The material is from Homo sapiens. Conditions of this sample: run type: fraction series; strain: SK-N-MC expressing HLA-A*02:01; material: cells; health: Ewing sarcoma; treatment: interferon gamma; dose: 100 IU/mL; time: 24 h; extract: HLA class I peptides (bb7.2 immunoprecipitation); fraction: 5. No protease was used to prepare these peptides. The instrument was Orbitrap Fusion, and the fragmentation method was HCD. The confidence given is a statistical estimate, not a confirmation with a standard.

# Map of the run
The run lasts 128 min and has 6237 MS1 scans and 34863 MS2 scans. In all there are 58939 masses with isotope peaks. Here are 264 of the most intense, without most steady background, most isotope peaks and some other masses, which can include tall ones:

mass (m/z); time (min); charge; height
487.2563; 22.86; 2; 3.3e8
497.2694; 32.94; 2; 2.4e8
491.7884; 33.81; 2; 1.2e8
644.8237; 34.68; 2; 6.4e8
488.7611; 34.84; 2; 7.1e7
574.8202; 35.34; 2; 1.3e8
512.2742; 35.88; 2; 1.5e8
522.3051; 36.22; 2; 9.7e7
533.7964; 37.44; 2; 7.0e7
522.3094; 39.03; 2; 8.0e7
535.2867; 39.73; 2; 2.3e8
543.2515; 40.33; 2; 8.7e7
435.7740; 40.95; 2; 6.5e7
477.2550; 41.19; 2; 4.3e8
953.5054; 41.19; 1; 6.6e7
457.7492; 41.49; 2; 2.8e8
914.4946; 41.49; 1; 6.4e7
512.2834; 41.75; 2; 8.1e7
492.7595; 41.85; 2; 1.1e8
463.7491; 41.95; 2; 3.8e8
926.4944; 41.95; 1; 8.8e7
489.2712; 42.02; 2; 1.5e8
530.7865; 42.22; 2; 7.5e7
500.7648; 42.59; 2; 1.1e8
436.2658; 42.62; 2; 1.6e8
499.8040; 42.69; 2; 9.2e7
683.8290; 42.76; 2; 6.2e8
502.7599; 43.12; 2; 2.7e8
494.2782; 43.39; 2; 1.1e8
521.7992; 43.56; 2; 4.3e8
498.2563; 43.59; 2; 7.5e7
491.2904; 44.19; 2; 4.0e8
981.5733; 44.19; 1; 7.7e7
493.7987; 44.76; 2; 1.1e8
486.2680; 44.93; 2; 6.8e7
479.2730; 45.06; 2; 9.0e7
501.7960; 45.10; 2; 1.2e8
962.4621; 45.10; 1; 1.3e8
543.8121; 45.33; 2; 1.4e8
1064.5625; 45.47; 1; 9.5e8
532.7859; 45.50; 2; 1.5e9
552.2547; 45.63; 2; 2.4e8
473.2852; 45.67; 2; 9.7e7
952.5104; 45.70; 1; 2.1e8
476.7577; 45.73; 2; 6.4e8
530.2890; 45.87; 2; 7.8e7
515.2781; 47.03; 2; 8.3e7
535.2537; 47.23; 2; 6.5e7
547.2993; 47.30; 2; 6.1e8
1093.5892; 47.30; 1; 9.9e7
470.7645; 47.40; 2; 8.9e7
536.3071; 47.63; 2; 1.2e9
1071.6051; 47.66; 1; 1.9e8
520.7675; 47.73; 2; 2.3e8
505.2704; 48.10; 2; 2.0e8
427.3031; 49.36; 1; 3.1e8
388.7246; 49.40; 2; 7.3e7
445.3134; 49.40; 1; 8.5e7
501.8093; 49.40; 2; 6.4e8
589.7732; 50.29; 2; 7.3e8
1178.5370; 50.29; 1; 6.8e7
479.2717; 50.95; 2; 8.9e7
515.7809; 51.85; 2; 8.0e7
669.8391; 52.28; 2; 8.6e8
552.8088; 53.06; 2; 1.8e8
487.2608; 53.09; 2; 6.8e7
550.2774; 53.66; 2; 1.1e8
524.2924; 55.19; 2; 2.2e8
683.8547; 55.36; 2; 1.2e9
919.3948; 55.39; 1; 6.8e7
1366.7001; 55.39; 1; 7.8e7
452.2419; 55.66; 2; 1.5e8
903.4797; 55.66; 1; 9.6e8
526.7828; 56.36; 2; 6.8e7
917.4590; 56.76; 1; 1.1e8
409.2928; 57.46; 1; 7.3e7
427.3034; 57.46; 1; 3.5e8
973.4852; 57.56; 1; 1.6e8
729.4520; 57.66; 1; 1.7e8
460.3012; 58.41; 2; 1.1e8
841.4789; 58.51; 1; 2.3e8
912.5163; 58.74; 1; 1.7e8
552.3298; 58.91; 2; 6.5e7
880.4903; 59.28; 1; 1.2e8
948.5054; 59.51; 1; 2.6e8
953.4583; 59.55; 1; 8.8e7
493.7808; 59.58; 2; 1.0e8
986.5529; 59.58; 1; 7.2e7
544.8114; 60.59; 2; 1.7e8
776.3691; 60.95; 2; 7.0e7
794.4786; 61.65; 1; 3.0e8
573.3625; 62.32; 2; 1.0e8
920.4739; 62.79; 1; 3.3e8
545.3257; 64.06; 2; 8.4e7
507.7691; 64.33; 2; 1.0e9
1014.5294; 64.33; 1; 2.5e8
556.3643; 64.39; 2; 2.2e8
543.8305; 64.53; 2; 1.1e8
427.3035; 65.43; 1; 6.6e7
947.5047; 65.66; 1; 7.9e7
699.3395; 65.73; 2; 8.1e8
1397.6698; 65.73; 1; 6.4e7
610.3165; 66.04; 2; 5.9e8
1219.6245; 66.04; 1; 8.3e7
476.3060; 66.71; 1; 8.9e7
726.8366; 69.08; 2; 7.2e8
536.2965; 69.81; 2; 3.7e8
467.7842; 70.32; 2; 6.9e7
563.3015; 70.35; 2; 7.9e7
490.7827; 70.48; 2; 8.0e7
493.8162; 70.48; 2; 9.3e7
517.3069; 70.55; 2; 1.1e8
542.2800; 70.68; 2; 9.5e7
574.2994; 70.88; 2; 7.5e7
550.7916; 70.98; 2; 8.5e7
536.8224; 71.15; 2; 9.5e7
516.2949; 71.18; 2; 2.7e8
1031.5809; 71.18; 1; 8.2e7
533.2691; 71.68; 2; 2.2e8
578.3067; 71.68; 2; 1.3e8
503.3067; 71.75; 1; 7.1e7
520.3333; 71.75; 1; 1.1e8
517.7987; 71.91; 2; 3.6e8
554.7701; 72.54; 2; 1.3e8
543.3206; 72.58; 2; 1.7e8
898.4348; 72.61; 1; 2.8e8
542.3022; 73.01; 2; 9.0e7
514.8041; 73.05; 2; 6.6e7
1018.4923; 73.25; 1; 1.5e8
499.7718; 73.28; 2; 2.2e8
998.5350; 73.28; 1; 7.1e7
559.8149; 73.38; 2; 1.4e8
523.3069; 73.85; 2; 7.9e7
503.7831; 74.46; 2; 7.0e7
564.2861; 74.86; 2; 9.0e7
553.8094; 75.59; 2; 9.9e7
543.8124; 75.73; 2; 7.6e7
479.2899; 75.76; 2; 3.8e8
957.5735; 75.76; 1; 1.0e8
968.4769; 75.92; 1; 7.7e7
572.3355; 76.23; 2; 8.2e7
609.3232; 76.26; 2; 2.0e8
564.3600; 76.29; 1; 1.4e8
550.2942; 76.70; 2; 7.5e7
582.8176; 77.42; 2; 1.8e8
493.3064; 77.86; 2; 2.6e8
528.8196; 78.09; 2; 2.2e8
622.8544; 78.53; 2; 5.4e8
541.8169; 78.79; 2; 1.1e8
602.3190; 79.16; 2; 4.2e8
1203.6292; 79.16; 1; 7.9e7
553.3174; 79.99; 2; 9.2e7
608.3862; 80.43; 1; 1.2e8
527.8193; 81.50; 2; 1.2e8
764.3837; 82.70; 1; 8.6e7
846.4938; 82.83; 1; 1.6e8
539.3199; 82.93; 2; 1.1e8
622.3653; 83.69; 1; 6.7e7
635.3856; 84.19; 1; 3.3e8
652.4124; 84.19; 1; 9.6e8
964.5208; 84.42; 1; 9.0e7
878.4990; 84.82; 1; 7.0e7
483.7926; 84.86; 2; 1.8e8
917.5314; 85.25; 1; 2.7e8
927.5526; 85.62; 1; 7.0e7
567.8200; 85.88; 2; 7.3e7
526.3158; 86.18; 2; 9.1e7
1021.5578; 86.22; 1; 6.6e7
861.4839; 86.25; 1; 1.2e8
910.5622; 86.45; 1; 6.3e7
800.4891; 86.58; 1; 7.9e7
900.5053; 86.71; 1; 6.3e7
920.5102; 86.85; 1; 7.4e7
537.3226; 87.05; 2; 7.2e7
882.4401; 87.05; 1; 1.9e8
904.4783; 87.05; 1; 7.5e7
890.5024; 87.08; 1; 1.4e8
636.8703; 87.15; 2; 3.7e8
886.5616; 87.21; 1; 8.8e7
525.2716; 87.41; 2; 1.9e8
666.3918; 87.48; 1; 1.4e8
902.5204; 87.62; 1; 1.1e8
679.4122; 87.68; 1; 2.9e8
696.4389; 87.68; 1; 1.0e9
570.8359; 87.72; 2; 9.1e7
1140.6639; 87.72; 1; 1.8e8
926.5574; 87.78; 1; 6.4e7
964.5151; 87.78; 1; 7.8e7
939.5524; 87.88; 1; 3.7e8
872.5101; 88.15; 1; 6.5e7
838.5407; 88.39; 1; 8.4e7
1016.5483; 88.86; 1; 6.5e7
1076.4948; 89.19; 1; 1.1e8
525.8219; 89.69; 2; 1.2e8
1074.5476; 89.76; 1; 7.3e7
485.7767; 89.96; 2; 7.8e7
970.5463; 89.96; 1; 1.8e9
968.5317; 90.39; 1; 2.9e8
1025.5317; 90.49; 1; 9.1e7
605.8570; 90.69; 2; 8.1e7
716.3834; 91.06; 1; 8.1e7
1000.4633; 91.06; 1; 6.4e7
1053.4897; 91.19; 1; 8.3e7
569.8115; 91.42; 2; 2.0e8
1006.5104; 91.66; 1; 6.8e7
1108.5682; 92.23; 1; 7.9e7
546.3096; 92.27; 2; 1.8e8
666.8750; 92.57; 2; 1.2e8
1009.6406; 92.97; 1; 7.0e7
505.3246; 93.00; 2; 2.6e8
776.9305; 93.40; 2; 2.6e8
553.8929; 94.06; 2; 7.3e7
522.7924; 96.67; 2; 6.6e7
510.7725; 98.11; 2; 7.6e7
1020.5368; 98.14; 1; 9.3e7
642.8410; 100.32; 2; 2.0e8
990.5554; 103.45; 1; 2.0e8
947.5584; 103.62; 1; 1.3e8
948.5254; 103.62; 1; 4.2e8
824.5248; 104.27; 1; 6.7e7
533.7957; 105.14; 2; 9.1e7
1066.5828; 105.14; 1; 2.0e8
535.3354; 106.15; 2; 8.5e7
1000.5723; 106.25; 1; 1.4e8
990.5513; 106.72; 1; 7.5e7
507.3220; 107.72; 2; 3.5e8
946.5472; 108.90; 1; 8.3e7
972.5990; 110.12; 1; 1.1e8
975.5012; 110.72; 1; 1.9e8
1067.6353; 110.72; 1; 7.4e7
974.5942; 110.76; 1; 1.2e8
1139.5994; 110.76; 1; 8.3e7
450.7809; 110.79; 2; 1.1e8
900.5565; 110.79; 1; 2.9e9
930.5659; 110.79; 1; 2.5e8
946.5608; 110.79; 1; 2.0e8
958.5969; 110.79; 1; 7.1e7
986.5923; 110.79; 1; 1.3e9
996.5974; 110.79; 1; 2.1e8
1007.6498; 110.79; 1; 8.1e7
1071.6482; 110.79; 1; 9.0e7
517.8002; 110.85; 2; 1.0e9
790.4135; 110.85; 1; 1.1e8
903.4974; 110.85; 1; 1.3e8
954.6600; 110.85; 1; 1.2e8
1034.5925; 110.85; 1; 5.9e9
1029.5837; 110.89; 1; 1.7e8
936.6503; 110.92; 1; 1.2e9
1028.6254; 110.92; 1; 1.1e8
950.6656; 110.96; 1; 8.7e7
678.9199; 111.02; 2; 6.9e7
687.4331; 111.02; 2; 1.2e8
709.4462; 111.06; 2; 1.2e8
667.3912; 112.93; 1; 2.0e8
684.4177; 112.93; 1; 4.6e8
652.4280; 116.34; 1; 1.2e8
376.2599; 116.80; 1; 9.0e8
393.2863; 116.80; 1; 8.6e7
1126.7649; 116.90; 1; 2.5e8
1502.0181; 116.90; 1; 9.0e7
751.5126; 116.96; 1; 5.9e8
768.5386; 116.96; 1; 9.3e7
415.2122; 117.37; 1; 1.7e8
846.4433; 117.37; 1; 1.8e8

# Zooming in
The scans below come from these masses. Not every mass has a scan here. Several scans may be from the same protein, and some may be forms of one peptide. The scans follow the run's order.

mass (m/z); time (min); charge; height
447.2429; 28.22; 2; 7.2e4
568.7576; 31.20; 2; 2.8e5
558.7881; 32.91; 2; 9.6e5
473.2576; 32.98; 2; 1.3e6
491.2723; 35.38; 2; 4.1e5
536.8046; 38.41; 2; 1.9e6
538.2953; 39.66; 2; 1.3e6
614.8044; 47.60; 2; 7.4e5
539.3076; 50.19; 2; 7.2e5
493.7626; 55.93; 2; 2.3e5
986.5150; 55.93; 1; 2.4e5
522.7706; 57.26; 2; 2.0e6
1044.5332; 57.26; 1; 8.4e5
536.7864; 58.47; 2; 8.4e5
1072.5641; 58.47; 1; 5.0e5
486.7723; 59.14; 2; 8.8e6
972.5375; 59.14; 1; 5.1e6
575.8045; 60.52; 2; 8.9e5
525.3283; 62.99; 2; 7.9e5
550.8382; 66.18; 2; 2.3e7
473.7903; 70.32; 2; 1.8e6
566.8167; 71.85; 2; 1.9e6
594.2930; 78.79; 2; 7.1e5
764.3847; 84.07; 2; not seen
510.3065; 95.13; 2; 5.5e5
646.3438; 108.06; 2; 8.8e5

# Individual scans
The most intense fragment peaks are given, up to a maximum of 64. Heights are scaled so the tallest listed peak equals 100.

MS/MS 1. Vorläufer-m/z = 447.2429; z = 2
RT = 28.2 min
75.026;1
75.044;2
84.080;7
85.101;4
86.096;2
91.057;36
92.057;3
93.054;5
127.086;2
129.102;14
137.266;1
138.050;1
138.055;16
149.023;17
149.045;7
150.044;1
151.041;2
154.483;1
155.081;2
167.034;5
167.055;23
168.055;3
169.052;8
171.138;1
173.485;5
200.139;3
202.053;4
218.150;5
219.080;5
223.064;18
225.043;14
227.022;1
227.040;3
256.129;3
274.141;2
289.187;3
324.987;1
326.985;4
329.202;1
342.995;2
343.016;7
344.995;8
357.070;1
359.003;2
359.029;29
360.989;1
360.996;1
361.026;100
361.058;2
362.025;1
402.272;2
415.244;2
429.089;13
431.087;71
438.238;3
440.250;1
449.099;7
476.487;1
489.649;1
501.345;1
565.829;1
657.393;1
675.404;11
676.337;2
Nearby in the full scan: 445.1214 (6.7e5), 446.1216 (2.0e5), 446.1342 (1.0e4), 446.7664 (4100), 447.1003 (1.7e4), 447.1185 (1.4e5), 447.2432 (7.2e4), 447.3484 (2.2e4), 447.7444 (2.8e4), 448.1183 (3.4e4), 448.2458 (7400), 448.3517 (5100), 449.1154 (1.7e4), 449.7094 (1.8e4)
Rank 1: AM(+15.99)SSVLAKA [90%]
From: Eukaryotic translation initiation factor 3 subunit A (EIF3A, Q14152)
Matched peaks:
- y7, 675.404
- imm(K-NH3), 84.080
- b2, 219.080
- y2, 218.150
- y2-H2O, 200.139
- precursor-H2O++, 438.238
- y3, 289.187
- b2-CH4SO, 155.081
- precursor-CH4SO++, 415.244
- b7, 676.337
- imm(L/I), 86.096
- y4, 402.272
- y7-H2O, 657.393
- y5, 501.345
- y7-H2O++, 329.202

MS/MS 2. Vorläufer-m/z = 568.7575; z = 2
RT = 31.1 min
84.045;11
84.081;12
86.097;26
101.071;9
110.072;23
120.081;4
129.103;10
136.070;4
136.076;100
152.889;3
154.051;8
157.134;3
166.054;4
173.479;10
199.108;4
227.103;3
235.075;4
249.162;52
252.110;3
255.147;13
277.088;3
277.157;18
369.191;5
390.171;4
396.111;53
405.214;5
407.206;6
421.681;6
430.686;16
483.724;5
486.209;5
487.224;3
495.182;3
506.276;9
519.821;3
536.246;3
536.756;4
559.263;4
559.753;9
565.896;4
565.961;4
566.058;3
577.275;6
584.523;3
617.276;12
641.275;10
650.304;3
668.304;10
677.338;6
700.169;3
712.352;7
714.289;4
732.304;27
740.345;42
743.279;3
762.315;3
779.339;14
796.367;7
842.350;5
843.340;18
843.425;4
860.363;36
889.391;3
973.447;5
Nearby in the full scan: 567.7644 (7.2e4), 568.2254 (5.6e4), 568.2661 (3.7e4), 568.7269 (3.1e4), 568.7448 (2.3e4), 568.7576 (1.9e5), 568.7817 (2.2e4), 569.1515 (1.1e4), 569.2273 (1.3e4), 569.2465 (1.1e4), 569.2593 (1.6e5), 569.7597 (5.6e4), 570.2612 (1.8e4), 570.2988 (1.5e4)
Rank 1: YLQDTM(+15.99)NHV [99%]
From: Serine/threonine-protein kinase mTOR (MTOR, P42345)
Matched peaks:
- imm(Y), 136.076
- a2, 249.162
- y7, 860.363
- y6, 732.304
- imm(L/I), 86.097
- imm(H), 110.072
- y7-NH3, 843.340
- b2, 277.157
- y7++, 430.686
- y2, 255.147
- y5, 617.276
- imm(Q-NH3), 84.045
- y6-CH4SO, 668.304
- imm(Q), 101.071
- precursor-H2O++, 559.753
- y7-CH4SO, 796.367
- y7-H2O++, 421.681
- b3, 405.214
- y3, 369.191
- y7-H2O, 842.350
- y8, 973.447
- y6-H2O, 714.289
- NH internal, 252.110
- y8++, 487.224

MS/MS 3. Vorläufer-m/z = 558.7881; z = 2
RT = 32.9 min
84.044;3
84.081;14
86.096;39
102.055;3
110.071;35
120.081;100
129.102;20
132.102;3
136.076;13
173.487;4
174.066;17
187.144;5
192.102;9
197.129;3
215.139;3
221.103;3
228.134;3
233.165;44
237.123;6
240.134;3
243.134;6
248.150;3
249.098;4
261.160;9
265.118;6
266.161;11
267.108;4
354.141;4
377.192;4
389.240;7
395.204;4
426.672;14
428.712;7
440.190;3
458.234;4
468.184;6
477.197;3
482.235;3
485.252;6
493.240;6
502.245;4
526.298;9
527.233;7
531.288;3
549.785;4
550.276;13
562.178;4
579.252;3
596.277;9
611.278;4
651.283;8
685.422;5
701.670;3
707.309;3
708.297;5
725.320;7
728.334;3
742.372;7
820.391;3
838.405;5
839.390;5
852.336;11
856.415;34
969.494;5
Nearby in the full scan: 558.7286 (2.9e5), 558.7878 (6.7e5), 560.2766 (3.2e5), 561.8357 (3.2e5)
Rank 1: FLNSEHKEI [99%]
From: Serine/threonine-protein kinase mTOR (MTOR, P42345)
Matched peaks:
- imm(F), 120.081
- a2, 233.165
- imm(L/I), 86.096
- imm(H), 110.071
- imm(K-NH3), 84.081
- precursor-NH3++, 550.276
- HK internal, 266.161
- y4, 526.298
- b2, 261.160
- y3, 389.240
- y6, 742.372
- y2-H2O, 243.134
- b8++, 493.240
- NSEH internal, 468.184
- y8++, 485.252
- y8, 969.494
- EH-H2O internal, 249.098
- EH internal, 267.108
- SEH internal, 354.141
- EHK internal, 395.204
- precursor-H2O++, 549.785
- EHK-H2O internal, 377.192
- imm(E), 102.055
- SEHK internal, 482.235
- LN internal, 228.134
- imm(E-H2O), 84.044
- y1, 132.102
- b6, 728.334

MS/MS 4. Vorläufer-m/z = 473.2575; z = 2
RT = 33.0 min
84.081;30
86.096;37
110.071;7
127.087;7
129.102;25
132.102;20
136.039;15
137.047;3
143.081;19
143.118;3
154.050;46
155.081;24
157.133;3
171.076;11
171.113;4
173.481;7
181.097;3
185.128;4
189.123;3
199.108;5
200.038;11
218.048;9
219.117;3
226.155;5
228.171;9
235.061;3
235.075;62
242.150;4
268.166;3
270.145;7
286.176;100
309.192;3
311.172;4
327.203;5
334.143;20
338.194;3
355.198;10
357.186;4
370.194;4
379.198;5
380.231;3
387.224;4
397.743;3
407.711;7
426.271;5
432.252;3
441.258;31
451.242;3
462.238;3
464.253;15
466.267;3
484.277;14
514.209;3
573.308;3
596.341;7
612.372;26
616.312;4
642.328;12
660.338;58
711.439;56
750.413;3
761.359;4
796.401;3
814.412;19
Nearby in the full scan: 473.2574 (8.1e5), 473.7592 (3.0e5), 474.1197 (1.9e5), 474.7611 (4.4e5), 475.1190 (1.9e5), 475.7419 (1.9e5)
Rank 1: SM(+15.99)VKPTPGL [99%]
From: Borealin (CDCA8, Q53HL2)
Matched peaks:
- y3, 286.176
- b2, 235.075
- b6, 660.338
- y7, 711.439
- imm(L/I), 86.096
- precursor-CH4SO++, 441.258
- imm(K-NH3), 84.081
- y6, 612.372
- PG internal, 155.081
- b3, 334.143
- y1, 132.102
- b8, 814.412
- precursor-H2O++, 464.253
- y5, 484.277
- b6-H2O, 642.328
- b2-CH4SO, 171.076
- VK internal, 228.171
- b6-CH4SO, 596.341
- PG-CO internal, 127.087
- b8++, 407.711
- b3-CH4SO, 270.145
- b7++, 379.198
- KP internal, 226.155
- PT internal, 199.108
- VKPT internal, 426.271
- KPT internal, 327.203
- y2-H2O, 171.113
- b7-H2O++, 370.194
- y4, 387.224
- b8-H2O, 796.401
- b8-CH4SO, 750.413
- b4, 462.238
- KPT-H2O internal, 309.192
- y3-H2O, 268.166
- y5-H2O, 466.267
- y2, 189.123
- PT-H2O internal, 181.097

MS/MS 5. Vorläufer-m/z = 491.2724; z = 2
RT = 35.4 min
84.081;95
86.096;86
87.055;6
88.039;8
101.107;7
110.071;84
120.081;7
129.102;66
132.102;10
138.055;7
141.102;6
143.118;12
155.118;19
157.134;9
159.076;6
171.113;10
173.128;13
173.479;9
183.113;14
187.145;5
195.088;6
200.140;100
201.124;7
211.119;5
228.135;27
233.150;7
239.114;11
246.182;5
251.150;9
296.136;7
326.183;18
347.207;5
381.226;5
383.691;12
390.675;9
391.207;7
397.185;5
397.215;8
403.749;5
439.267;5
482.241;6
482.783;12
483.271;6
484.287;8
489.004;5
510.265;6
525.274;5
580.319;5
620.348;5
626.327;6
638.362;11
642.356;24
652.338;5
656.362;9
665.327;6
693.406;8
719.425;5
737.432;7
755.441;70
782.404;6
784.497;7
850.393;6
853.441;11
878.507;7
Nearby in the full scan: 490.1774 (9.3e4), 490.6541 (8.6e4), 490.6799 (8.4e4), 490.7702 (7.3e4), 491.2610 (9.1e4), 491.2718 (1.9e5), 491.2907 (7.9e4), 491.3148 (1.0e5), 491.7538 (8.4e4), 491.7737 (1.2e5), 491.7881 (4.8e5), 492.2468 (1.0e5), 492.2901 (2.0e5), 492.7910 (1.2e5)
Rank 1: KAVEDIHGL [99%]
From: Eukaryotic translation initiation factor 3 subunit A (EIF3A, Q14152)
Matched peaks:
- b2, 200.140
- imm(K-NH3), 84.081
- imm(L/I), 86.096
- imm(H), 110.071
- y3, 326.183
- b2-NH3, 183.113
- y8, 853.441
- y2-H2O, 171.113
- y1, 132.102
- b6, 656.362
- b7++, 397.215
- imm(D), 88.039
- a1, 101.107
- y6-H2O, 665.327
- y7, 782.404
- y4, 439.267

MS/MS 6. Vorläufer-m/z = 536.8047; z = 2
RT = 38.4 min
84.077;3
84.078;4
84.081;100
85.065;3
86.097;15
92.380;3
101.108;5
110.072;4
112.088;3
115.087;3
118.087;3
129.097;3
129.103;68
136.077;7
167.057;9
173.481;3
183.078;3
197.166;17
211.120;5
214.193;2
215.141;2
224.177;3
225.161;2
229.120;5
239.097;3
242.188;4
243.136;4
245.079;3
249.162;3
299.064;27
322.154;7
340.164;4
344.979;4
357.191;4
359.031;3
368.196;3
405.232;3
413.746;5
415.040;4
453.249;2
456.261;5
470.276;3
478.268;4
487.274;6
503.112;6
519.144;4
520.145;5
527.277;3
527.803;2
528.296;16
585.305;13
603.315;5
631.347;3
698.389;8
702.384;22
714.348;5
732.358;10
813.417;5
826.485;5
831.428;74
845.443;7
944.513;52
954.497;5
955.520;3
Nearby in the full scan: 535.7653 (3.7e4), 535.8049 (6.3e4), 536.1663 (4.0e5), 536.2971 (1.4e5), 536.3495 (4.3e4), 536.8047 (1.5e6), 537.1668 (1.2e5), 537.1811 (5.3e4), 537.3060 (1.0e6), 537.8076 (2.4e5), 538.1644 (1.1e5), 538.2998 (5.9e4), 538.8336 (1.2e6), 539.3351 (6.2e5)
Rank 1: KIEARIDEV [99%]
From: RNA demethylase ALKBH5 (ALKBH5, Q6P6C2)
Matched peaks:
- imm(K-NH3), 84.081
- y7, 831.428
- y8, 944.513
- y6, 702.384
- precursor-NH3++, 528.296
- imm(L/I), 86.097
- y2-H2O, 229.120
- y7-H2O, 813.417
- b7++, 413.746
- ARID internal, 456.261
- b7, 826.485
- a1, 101.108
- b2, 242.188
- b8++, 478.268
- EAR internal, 357.191
- b8, 955.520
- b2-H2O, 224.177
- y1, 118.087
- IEAR internal, 470.276
- imm(R-NH3), 112.088
- y5, 631.347
- b7-NH3++, 405.232
- a2, 214.193
- precursor-H2O++, 527.803
- b2-NH3, 225.161

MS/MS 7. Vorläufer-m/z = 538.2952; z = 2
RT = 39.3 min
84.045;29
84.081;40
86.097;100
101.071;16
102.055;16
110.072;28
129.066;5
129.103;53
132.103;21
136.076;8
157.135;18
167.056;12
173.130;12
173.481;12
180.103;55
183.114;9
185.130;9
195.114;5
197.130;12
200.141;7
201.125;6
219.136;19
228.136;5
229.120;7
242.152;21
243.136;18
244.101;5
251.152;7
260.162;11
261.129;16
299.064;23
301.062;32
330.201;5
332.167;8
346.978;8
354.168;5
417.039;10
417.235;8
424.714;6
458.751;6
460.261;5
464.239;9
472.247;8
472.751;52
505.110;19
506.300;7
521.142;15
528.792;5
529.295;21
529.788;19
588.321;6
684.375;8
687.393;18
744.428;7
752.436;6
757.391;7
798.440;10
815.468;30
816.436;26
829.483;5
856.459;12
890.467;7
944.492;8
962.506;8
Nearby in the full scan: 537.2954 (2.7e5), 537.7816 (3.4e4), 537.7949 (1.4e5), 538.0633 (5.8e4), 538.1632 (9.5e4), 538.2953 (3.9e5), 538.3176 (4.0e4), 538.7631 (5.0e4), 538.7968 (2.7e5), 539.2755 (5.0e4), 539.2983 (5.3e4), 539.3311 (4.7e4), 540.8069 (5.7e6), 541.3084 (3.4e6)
Rank 1: IM(+15.99)AKQVEQL [99%]
From: Eukaryotic translation initiation factor 3 subunit A (EIF3A, Q14152)
Matched peaks:
- imm(L/I), 86.097
- b8++, 472.751
- imm(K-NH3), 84.081
- y7, 815.468
- imm(E-H2O), 84.045
- b7, 816.436
- y2-H2O, 242.152
- y1, 132.103
- precursor-H2O++, 529.295
- precursor-NH3++, 529.788
- b6, 687.393
- y2-NH3, 243.136
- b2, 261.129
- imm(E), 102.055
- imm(Q), 101.071
- b2-CH4SO, 197.130
- y2, 260.162
- y7-NH3, 798.440
- b8-NH3++, 464.239
- y8, 962.506
- b8, 944.492
- b3, 332.167
- precursor-CH4SO++, 506.300
- y6, 744.428
- b5, 588.321
- b7-CH4SO, 752.436
- b4, 460.261

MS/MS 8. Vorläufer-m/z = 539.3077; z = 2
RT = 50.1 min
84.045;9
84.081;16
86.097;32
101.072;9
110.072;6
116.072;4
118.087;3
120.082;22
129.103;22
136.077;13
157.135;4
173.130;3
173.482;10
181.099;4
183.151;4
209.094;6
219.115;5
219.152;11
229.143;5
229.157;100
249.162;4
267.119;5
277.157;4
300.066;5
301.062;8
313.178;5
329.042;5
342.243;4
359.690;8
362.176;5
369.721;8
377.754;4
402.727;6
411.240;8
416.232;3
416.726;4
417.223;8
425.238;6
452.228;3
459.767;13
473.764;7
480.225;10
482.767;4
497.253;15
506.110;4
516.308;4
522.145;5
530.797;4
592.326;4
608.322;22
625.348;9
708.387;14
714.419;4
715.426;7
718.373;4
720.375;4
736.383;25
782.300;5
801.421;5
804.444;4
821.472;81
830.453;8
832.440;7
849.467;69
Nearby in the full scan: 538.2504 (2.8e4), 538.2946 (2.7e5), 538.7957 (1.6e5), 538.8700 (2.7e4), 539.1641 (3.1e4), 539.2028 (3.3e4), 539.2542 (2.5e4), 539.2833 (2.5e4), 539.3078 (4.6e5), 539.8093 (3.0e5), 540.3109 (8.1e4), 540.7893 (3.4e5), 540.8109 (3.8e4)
Rank 1: (-17.03)-QPDRKQLPL [99%]
From: Limbic system-associated membrane protein (LSAMP, Q13449)
Matched peaks:
- y2, 229.157
- a7, 821.472
- b7, 849.467
- imm(L/I), 86.097
- b6, 736.383
- b5, 608.322
- imm(K-NH3), 84.081
- a6, 708.387
- b4, 480.225
- a1, 84.045
- PDRKQ internal, 625.348
- imm(Q), 101.072
- b6-H2O++, 359.690
- b7-NH3, 832.440
- b8++, 473.764
- b2, 209.094
- b7++, 425.238
- b6-H2O, 718.373
- a2, 181.099
- y3, 342.243
- b7-NH3++, 416.726
- precursor-NH3++, 530.797
- y6++, 377.754
- a4, 452.228
- b7-H2O++, 416.232

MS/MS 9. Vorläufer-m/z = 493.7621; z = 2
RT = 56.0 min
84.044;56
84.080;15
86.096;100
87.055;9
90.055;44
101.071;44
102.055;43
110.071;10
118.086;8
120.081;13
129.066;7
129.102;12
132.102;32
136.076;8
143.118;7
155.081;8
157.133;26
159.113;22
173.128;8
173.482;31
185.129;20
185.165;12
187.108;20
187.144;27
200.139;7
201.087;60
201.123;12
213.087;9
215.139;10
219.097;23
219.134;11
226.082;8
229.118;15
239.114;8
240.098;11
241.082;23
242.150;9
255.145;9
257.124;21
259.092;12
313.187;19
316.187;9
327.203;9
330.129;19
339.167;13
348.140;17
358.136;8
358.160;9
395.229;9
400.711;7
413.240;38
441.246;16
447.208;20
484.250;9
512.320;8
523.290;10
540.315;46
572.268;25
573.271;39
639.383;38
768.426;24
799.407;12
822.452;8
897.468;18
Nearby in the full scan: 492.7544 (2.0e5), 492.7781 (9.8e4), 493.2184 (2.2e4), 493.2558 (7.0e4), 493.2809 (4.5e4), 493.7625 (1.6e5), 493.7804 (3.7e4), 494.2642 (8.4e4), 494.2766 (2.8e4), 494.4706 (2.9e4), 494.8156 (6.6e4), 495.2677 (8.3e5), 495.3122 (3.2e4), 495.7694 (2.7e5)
Rank 1: ALQQVVEEA [99%]
From: DNA-directed DNA/RNA polymerase mu (POLM, Q9NP87)
Matched peaks:
- imm(L/I), 86.096
- y2-H2O, 201.087
- imm(E-H2O), 84.044
- b5, 540.315
- y1, 90.055
- imm(Q), 101.071
- imm(E), 102.055
- b6, 639.383
- a2, 157.133
- b7, 768.426
- y2, 219.097
- y4, 447.208
- b2, 185.129
- b3, 313.187
- y3-H2O, 330.129
- b8, 897.468
- y3, 348.140
- b4, 441.246
- b5-NH3, 523.290
- VEE internal, 358.160
- QVV internal, 327.203
- a5, 512.320

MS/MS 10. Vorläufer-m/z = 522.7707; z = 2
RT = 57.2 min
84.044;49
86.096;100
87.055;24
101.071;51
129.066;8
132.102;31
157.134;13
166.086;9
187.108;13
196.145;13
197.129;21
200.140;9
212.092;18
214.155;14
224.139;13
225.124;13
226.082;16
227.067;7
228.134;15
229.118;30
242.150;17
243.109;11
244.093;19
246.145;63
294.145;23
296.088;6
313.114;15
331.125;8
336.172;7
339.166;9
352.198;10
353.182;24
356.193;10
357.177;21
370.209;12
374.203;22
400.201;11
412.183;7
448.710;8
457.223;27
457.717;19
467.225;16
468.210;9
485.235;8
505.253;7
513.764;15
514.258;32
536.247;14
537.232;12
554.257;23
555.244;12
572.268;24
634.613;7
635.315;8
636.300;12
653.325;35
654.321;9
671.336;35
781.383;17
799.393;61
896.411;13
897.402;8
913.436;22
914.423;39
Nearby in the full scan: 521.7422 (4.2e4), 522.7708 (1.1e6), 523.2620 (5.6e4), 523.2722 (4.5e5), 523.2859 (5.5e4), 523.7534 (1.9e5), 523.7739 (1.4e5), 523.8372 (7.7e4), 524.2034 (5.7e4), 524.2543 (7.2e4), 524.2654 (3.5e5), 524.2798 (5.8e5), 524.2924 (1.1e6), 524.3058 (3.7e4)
Rank 1: QLQDSVQNL [99%]
From: Nesprin-2 (SYNE2, Q8WXH0)
Matched peaks:
- imm(L/I), 86.096
- y2, 246.145
- b7, 799.393
- a1, 101.071
- imm(Q-NH3), 84.044
- b6-H2O, 653.325
- b6, 671.336
- precursor-NH3++, 514.258
- y1, 132.102
- y2-NH3, 229.118
- b3-NH3, 353.182
- imm(N), 87.055
- b5, 572.268
- b5-H2O, 554.257
- b8, 913.436
- y3, 374.203
- y3-NH3, 357.177
- QD internal, 244.093
- b2, 242.150
- b7-H2O, 781.383
- b4-H2O, 467.225
- precursor-H2O++, 513.764
- QDS-H2O internal, 313.114
- y2-H2O, 228.134
- a2, 214.155
- b8-NH3, 896.411
- b2-NH3, 225.124
- SV internal, 187.108
- b2-H2O, 224.139
- b5-NH3, 555.244
- b3, 370.209
- QN internal, 243.109
- y3-H2O, 356.193
- b3-H2O, 352.198
- b4-NH3, 468.210
- b4, 485.235
- QDS internal, 331.125

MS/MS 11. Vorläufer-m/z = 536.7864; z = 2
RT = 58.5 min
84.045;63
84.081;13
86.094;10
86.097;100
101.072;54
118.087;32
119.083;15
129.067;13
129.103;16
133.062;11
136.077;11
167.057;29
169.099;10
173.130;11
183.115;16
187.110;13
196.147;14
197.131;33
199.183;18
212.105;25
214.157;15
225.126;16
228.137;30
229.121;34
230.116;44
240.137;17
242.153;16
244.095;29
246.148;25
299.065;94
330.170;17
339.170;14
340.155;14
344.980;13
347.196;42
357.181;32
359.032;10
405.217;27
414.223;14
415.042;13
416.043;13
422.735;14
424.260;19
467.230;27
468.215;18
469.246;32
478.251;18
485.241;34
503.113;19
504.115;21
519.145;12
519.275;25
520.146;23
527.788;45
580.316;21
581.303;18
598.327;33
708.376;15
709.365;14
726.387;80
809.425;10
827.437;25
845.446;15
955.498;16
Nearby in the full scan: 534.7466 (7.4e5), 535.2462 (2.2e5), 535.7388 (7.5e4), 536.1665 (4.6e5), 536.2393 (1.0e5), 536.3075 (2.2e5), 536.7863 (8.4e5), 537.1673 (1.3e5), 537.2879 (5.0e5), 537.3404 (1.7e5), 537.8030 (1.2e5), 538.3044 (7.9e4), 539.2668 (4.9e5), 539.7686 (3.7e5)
Rank 1: QLDQLQTQV [99%]
From: Nesprin-2 (SYNE2, Q8WXH0)
Matched peaks:
- imm(L/I), 86.097
- b6, 726.387
- imm(Q-NH3), 84.045
- a1, 101.072
- precursor-H2O++, 527.788
- QT internal, 230.116
- y3, 347.196
- b4, 485.241
- y2-NH3, 229.121
- b5, 598.327
- y1, 118.087
- b3, 357.181
- y2-H2O, 228.137
- DQ internal, 244.095
- b4-H2O, 467.230
- y2, 246.148
- QT-H2O internal, 212.105
- b7, 827.437
- b5-H2O, 580.316
- b4-NH3, 468.215
- b5-NH3, 581.303
- y3-NH3, 330.170
- b2, 242.153
- b8, 955.498
- b2-NH3, 225.126
- a2, 214.157
- b6-H2O, 708.376
- b6-NH3, 709.365
- b3-NH3, 340.155
- b3-H2O, 339.170
- b7-H2O, 809.425

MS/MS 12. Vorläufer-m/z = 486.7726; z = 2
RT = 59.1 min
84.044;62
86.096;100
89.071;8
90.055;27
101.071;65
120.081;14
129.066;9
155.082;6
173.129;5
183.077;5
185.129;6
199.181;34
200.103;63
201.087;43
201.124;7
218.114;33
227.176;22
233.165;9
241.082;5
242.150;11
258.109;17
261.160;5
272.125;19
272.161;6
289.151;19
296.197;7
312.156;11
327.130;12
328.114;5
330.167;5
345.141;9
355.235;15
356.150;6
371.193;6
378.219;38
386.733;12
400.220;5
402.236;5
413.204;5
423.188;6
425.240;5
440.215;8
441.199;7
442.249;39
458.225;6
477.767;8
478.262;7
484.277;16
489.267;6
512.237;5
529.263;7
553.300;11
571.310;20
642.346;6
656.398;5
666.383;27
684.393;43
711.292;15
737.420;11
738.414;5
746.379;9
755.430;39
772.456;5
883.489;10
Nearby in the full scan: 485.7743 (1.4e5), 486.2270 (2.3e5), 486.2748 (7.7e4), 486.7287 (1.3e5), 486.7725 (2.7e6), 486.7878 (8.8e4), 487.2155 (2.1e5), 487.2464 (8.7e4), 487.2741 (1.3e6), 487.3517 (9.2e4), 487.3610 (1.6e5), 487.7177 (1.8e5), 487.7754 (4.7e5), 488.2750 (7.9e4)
Rank 1: LLQESLAQA [99%]
From: DNA damage-inducible transcript 4 protein (DDIT4, Q9NX09)
Matched peaks:
- imm(L/I), 86.096
- imm(Q), 101.071
- y2-H2O, 200.103
- imm(E-H2O), 84.044
- y2-NH3, 201.087
- b6, 684.393
- b7, 755.430
- a2, 199.181
- y2, 218.114
- b6-H2O, 666.383
- y1, 90.055
- b2, 227.176
- b5, 571.310
- y3-NH3, 272.125
- y3, 289.151
- QE internal, 258.109
- b4, 484.277
- b3, 355.235
- QES-H2O internal, 327.130
- ESL-H2O internal, 312.156
- b7-H2O, 737.420
- b5-H2O, 553.300
- LQ internal, 242.150
- b8, 883.489
- QES internal, 345.141
- precursor-H2O++, 477.767
- precursor-NH3++, 478.262
- SL internal, 201.124
- LQE internal, 371.193
- y5, 489.267
- LA internal, 185.129
- LQES internal, 458.225
- SLA internal, 272.161
- SL-CO internal, 173.129
- y4, 402.236
- ESL internal, 330.167
- SLAQ internal, 400.220
- a6, 656.398

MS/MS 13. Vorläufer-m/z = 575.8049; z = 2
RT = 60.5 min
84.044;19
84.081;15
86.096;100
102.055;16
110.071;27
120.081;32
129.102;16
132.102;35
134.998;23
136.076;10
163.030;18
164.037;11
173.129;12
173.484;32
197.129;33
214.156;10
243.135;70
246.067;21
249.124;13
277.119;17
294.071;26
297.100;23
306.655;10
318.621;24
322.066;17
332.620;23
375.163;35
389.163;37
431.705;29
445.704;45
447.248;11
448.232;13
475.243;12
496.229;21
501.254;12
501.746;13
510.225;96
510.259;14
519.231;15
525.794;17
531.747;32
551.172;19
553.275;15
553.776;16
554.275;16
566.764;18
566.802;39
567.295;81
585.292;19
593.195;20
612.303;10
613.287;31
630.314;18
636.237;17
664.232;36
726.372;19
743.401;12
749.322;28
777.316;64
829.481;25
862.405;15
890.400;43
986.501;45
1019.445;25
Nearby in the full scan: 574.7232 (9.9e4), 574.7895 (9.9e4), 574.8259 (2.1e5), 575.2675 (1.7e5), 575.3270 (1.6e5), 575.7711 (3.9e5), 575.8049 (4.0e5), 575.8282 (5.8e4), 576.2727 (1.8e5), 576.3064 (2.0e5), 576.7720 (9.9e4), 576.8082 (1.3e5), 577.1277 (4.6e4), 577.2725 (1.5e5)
Rank 1: QLNHHIFEL [90%]
From: Serine/threonine-protein kinase mTOR (MTOR, P42345)
Matched peaks:
- imm(L/I), 86.096
- precursor-NH3++, 567.295
- y2-H2O, 243.135
- precursor-H2O++, 566.802
- y1, 132.102
- imm(F), 120.081
- b5-NH3, 613.287
- imm(H), 110.071
- b6-NH3, 726.372
- imm(E-H2O), 84.044
- b5, 630.314
- imm(E), 102.055
- b8++, 510.259
- b8-NH3++, 501.746
- b6, 743.401
- b8-H2O++, 501.254
- b4-H2O, 475.243
- b5-H2O, 612.303
- b5-H2O++, 306.655
- a2, 214.156

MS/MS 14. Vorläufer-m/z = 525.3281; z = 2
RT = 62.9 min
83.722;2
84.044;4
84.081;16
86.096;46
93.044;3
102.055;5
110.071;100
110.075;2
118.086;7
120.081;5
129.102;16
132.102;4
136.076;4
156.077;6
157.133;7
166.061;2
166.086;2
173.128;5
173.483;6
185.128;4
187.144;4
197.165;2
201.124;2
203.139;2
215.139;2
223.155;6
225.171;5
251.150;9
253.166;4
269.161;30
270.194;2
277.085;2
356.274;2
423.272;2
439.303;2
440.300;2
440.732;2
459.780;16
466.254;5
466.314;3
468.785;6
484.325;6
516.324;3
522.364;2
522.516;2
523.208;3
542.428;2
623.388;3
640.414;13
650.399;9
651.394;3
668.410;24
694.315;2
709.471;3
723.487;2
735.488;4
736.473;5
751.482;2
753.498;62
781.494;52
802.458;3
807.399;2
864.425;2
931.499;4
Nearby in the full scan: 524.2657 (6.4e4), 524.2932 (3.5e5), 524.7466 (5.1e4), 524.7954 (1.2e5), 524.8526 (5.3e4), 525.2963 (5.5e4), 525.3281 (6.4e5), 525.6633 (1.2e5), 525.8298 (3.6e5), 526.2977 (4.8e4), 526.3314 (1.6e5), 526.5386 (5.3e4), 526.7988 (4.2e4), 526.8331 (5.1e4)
Rank 1: RLLTPSIHL [99%]
From: Serine/threonine-protein kinase mTOR (MTOR, P42345)
Matched peaks:
- imm(H), 110.071
- a7, 753.498
- b7, 781.494
- imm(L/I), 86.096
- y2, 269.161
- b6, 668.410
- b8++, 459.780
- a6, 640.414
- b6-H2O, 650.399
- y2-H2O, 251.150
- b4, 484.325
- SI-CO internal, 173.128
- y1, 132.102
- b2-NH3, 253.166
- LT-CO internal, 187.144
- b4-H2O, 466.314
- precursor-H2O++, 516.324
- LT internal, 215.139
- b2, 270.194
- SI internal, 201.124

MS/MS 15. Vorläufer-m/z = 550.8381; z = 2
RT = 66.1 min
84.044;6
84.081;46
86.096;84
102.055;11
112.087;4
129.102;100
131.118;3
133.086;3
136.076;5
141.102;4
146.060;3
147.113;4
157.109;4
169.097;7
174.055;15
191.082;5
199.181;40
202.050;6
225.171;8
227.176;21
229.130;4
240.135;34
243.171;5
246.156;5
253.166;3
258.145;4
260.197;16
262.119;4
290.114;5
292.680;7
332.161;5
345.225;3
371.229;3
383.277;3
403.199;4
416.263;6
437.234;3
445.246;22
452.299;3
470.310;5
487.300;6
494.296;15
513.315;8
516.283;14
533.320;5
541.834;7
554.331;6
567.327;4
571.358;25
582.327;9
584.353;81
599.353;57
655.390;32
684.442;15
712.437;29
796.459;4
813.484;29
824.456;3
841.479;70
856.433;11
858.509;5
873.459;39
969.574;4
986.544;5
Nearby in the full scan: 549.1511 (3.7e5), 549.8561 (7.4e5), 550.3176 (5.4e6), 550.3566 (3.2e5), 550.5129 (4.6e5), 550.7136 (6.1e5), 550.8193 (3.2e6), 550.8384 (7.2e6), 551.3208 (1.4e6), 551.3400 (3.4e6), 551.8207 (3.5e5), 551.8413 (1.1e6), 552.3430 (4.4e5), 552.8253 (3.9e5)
Rank 1: RLLSEIEKL [98%]
From: Beta-alanine-activating enzyme (AASDH, Q4L235)
Matched peaks:
- imm(L/I), 86.096
- b7, 841.479
- b5, 599.353
- imm(K-NH3), 84.081
- a7, 813.484
- b6, 712.437
- a5, 571.358
- y2, 260.197
- a6, 684.442
- imm(E), 102.055
- b5-NH3, 582.327
- precursor-H2O++, 541.834
- imm(E-H2O), 84.044
- b4, 470.310
- y2-NH3, 243.171
- b8, 969.574
- imm(R-NH3), 112.087
- b3, 383.277
- b4-H2O, 452.299
- b7-NH3, 824.456
- b2-NH3, 253.166
- y3-H2O, 371.229

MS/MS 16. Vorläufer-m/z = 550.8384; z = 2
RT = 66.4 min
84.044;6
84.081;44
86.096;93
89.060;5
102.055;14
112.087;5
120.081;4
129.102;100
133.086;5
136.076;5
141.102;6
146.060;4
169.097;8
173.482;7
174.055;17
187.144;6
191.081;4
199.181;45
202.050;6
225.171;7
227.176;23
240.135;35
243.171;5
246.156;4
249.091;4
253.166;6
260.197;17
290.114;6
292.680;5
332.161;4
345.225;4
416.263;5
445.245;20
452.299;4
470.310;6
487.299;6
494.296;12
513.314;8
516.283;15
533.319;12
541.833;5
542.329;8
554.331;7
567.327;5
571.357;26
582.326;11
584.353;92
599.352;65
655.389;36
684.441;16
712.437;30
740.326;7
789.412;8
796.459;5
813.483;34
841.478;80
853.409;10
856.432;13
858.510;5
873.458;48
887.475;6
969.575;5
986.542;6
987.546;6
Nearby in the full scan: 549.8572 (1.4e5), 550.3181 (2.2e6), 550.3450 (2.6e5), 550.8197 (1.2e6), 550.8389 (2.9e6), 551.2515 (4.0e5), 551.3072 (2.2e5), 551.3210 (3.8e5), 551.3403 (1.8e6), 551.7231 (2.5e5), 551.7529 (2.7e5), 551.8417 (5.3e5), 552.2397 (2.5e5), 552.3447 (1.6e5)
Same precursor as scan 15 and at about the same time. The peaks in common include that scan's b4, b5, b6, b7, b8 and y2.
Rank 1: RLLSEIEKL [95%]
From: Beta-alanine-activating enzyme (AASDH, Q4L235)
Matched peaks:
- imm(L/I), 86.096
- b7, 841.478
- b5, 599.352
- imm(K-NH3), 84.081
- a7, 813.483
- b6, 712.437
- a5, 571.357
- y2, 260.197
- a6, 684.441
- imm(E), 102.055
- b5-NH3, 582.326
- precursor-NH3++, 542.329
- b4, 470.310
- imm(E-H2O), 84.044
- b2-NH3, 253.166
- precursor-H2O++, 541.833
- b8, 969.575
- y2-NH3, 243.171
- imm(R-NH3), 112.087
- b4-H2O, 452.299

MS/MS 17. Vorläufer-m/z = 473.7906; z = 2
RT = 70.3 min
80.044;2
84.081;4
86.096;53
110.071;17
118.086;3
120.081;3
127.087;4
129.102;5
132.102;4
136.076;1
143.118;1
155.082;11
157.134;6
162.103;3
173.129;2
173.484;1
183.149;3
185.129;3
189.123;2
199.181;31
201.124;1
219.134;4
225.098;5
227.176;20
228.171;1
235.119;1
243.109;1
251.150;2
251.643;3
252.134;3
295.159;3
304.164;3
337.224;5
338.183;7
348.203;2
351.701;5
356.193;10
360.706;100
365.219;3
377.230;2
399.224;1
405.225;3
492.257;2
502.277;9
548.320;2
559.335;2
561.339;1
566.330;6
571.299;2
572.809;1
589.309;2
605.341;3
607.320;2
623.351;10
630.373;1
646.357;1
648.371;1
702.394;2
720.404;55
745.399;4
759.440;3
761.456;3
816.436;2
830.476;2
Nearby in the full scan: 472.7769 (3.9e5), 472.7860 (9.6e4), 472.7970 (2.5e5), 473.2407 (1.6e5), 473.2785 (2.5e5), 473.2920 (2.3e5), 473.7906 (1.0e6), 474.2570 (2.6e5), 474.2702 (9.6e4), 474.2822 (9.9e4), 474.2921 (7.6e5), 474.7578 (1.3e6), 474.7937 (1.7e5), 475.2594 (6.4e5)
Rank 1: LLPGPLHSL [99%]
From: Nesprin-2 (SYNE2, Q8WXH0)
Matched peaks:
- y7++, 360.706
- y7, 720.404
- imm(L/I), 86.096
- a2, 199.181
- b2, 227.176
- imm(H), 110.071
- PG internal, 155.082
- y6, 623.351
- y3, 356.193
- PGPLH internal, 502.277
- y3-H2O, 338.183
- y5, 566.330
- y7-H2O++, 351.701
- HS internal, 225.098
- y2, 219.134
- y1, 132.102
- PG-CO internal, 127.087
- LPGP internal, 365.219
- y6-H2O, 605.341
- PGP internal, 252.134
- GPLH internal, 405.225
- y7-H2O, 702.394
- PGPLHS internal, 589.309
- PLH internal, 348.203
- y5-H2O, 548.320
- LH internal, 251.150
- y2-H2O, 201.124

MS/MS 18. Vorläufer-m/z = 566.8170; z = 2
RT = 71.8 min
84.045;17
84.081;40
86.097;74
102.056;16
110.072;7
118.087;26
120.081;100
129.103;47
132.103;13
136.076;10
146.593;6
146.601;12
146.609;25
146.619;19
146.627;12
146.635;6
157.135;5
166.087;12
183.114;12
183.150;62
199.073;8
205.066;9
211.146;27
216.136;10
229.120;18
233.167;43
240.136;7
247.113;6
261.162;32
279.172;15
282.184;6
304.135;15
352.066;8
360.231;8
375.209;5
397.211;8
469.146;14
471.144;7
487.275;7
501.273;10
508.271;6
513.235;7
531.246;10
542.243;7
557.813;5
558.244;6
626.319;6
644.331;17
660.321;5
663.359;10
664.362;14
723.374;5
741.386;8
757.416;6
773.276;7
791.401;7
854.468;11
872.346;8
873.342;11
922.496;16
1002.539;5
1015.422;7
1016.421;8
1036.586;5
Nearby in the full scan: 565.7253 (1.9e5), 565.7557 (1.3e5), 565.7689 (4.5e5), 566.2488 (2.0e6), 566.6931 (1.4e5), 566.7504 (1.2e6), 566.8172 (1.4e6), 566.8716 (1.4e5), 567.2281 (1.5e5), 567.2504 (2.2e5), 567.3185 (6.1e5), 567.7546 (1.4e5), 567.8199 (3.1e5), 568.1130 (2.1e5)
Rank 1: PLADSKEIFL [99%]
From: Borealin (CDCA8, Q53HL2)
Matched peaks:
- imm(F), 120.081
- imm(L/I), 86.097
- a2, 183.150
- imm(K-NH3), 84.081
- y2-H2O, 261.162
- b2, 211.146
- imm(E-H2O), 84.045
- y8, 922.496
- imm(E), 102.056
- y2, 279.172
- y1, 132.103
- b8, 854.468
- b9++, 501.273
- b4, 397.211
- b7, 741.386
- b3, 282.184
- b7-H2O, 723.374
- precursor-H2O++, 557.813

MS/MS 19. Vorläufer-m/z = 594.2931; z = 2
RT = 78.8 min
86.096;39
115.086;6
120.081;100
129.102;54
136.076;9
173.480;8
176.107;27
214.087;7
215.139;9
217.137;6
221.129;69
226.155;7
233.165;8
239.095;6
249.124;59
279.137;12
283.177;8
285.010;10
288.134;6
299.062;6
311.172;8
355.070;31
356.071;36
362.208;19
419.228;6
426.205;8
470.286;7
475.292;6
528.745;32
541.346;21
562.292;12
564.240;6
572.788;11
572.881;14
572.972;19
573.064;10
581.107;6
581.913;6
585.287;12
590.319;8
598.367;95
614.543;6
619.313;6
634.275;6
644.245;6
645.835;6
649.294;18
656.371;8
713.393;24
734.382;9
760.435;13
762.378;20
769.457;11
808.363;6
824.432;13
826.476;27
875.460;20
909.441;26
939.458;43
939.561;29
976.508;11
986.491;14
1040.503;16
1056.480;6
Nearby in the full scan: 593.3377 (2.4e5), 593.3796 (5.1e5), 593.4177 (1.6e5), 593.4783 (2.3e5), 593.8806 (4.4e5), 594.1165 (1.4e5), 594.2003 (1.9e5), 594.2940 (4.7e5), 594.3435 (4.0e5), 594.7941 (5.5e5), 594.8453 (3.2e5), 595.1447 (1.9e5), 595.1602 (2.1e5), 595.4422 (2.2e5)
Rank 1: FTDERIFM(+15.99)L [99%]
From: TELO2-interacting protein 1 homolog (TTI1, O43156)
Matched peaks:
- imm(F), 120.081
- a2, 221.129
- b2, 249.124
- y7, 939.458
- imm(L/I), 86.096
- b8++, 528.745
- b7, 909.441
- b6, 762.378
- y7-CH4SO, 875.460
- y3-CH4SO, 362.208
- b5, 649.294
- y8, 1040.503
- y6, 824.432
- y6-CH4SO, 760.435
- precursor-CH4SO++, 562.292
- precursor-H2O++, 585.287
- y2, 279.137
- y8-CH4SO, 976.508
- a6, 734.382
- y2-CH4SO, 215.139
- y3, 426.205
- b8, 1056.480
- y4-CH4SO, 475.292

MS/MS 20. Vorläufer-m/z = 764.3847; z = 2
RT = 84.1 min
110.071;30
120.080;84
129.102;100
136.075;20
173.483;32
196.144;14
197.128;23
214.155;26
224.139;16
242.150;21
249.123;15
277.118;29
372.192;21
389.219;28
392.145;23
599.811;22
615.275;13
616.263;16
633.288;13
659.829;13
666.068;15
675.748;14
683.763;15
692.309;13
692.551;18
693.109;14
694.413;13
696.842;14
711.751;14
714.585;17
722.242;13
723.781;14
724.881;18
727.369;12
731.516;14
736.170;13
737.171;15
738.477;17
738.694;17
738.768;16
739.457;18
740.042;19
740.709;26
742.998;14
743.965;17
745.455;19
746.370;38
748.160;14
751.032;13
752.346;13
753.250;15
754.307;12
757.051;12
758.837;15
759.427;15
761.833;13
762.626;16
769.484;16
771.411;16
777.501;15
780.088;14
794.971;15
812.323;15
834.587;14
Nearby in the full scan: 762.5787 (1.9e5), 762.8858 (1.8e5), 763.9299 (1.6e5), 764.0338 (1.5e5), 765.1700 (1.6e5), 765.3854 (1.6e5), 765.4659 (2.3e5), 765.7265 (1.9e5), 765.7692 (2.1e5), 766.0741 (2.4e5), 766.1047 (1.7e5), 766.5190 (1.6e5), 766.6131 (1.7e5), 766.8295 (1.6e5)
Rank 1: no peptide assigned

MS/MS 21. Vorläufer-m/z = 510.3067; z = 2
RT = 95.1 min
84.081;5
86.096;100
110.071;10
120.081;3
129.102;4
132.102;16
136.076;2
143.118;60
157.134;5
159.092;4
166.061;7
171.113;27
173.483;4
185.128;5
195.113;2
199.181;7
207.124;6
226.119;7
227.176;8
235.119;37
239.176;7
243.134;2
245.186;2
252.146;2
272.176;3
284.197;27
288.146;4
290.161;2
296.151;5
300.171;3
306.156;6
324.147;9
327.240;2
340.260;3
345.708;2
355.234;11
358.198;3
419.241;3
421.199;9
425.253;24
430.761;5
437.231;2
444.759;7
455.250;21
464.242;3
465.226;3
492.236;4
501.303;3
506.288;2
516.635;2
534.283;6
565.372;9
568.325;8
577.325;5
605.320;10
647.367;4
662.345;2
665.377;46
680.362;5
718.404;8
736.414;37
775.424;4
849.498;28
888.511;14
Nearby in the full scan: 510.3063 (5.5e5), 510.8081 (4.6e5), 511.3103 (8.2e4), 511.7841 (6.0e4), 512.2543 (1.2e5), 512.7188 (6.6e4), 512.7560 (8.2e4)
Rank 1: GLLAPHWLL [99%]
From: Phosphatidylinositol N-acetylglucosaminyltransferase subunit C (PIGC, Q92535)
Matched peaks:
- imm(L/I), 86.096
- a2, 143.118
- y5, 665.377
- PH internal, 235.119
- y6, 736.414
- y7, 849.498
- b3, 284.197
- b2, 171.113
- y7++, 425.253
- y1, 132.102
- b8, 888.511
- b4, 355.234
- imm(H), 110.071
- PHW internal, 421.199
- HW internal, 324.147
- y2-H2O, 227.176
- y4, 568.325
- b8++, 444.759
- PH-CO internal, 207.124
- PHWL internal, 534.283
- APH internal, 306.156
- LA internal, 185.128
- HW-CO internal, 296.151
- LA-CO internal, 157.134
- imm(W), 159.092
- b7, 775.424
- APHW internal, 492.236
- WL-CO internal, 272.176
- LAPH internal, 419.241
- precursor-H2O++, 501.303
- WL internal, 300.171
- a4, 327.240
- y2, 245.186
- HWL internal, 437.231

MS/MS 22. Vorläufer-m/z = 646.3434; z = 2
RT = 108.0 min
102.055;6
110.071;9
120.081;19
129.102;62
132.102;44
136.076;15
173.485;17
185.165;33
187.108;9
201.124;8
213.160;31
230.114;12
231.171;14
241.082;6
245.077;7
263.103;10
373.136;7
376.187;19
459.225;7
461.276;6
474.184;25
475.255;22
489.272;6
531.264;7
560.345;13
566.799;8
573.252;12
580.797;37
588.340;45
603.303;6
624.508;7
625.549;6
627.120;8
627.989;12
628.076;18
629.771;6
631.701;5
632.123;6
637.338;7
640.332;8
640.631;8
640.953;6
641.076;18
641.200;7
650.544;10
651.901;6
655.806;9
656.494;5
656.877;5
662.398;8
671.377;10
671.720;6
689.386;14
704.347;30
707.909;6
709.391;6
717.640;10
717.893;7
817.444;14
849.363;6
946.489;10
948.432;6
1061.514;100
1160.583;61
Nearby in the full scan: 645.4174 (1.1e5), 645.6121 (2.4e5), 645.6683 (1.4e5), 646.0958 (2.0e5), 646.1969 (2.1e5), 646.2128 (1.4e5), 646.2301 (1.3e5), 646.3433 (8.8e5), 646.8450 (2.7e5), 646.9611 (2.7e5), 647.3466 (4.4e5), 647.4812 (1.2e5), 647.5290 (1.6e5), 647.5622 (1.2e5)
Rank 1: VLFDITQEDVL [99%]
From: Beta-alanine-activating enzyme (AASDH, Q4L235)
Matched peaks:
- b9, 1061.514
- b10, 1160.583
- b5, 588.340
- y1, 132.102
- a2, 185.165
- b2, 213.160
- y6, 704.347
- TQED internal, 474.184
- b4, 475.255
- LFD internal, 376.187
- imm(F), 120.081
- b7, 817.444
- b6, 689.386
- y2, 231.171
- a5, 560.345
- TQ internal, 230.114
- b6-H2O, 671.377
- FD internal, 263.103
- b8, 946.489
- QED internal, 373.136
- precursor-H2O++, 637.338
- ED internal, 245.077
- y5, 603.303
- imm(E), 102.055
- LFDI internal, 489.272

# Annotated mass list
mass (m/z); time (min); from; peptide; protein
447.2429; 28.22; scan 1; AM(+15.99)SSVLAKA; EIF3A
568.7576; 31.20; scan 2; YLQDTM(+15.99)NHV; MTOR
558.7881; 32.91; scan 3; FLNSEHKEI; MTOR
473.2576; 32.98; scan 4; SM(+15.99)VKPTPGL; CDCA8
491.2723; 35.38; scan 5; KAVEDIHGL; EIF3A
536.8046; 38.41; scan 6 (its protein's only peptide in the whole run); KIEARIDEV; ALKBH5 (rests on one peptide)
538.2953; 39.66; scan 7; IM(+15.99)AKQVEQL; EIF3A
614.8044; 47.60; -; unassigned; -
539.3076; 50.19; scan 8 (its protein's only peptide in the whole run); (-17.03)-QPDRKQLPL; LSAMP (rests on one peptide)
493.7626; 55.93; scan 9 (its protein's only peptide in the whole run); ALQQVVEEA; POLM (rests on one peptide)
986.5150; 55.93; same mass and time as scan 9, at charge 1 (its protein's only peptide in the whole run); ALQQVVEEA; POLM (rests on one peptide)
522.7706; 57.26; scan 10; QLQDSVQNL; SYNE2
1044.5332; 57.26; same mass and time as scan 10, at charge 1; QLQDSVQNL; SYNE2
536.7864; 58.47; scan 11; QLDQLQTQV; SYNE2
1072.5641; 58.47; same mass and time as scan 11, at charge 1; QLDQLQTQV; SYNE2
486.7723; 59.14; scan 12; LLQESLAQA; DDIT4
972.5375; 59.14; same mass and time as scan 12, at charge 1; LLQESLAQA; DDIT4
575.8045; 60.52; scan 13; QLNHHIFEL; MTOR
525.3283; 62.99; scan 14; RLLTPSIHL; MTOR
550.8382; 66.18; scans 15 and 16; RLLSEIEKL; AASDH
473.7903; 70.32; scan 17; LLPGPLHSL; SYNE2
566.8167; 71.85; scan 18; PLADSKEIFL; CDCA8
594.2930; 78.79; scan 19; FTDERIFM(+15.99)L; TTI1
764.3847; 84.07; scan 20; unassigned; -
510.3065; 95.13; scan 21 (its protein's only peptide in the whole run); GLLAPHWLL; PIGC (rests on one peptide)
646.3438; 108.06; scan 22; VLFDITQEDVL; AASDH

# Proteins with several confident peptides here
- Scans 1, 5 and 7: 3 peptides of Eukaryotic translation initiation factor 3 subunit A (EIF3A, Q14152). These scans cover residues 251-259, 525-533 and 669-677 of its 1382 residues.
- Scans 2, 3, 13 and 14: 4 peptides of Serine/threonine-protein kinase mTOR (MTOR, P42345). These scans cover residues 66-74, 412-420, 610-618 and 628-636 of its 2549 residues.
- Scans 4 and 18: 2 peptides of Borealin (CDCA8, Q53HL2). These scans cover residues 180-188 and 220-229 of its 280 residues.
- Scans 10, 11 and 17: 3 peptides of Nesprin-2 (SYNE2, Q8WXH0). These scans cover residues 2236-2244, 3016-3024 and 5467-5475 of its 6885 residues.
- Scans 15, 16 and 22: 2 peptides of Beta-alanine-activating enzyme (AASDH, Q4L235). These scans cover residues 224-234 and 594-602 of its 1098 residues.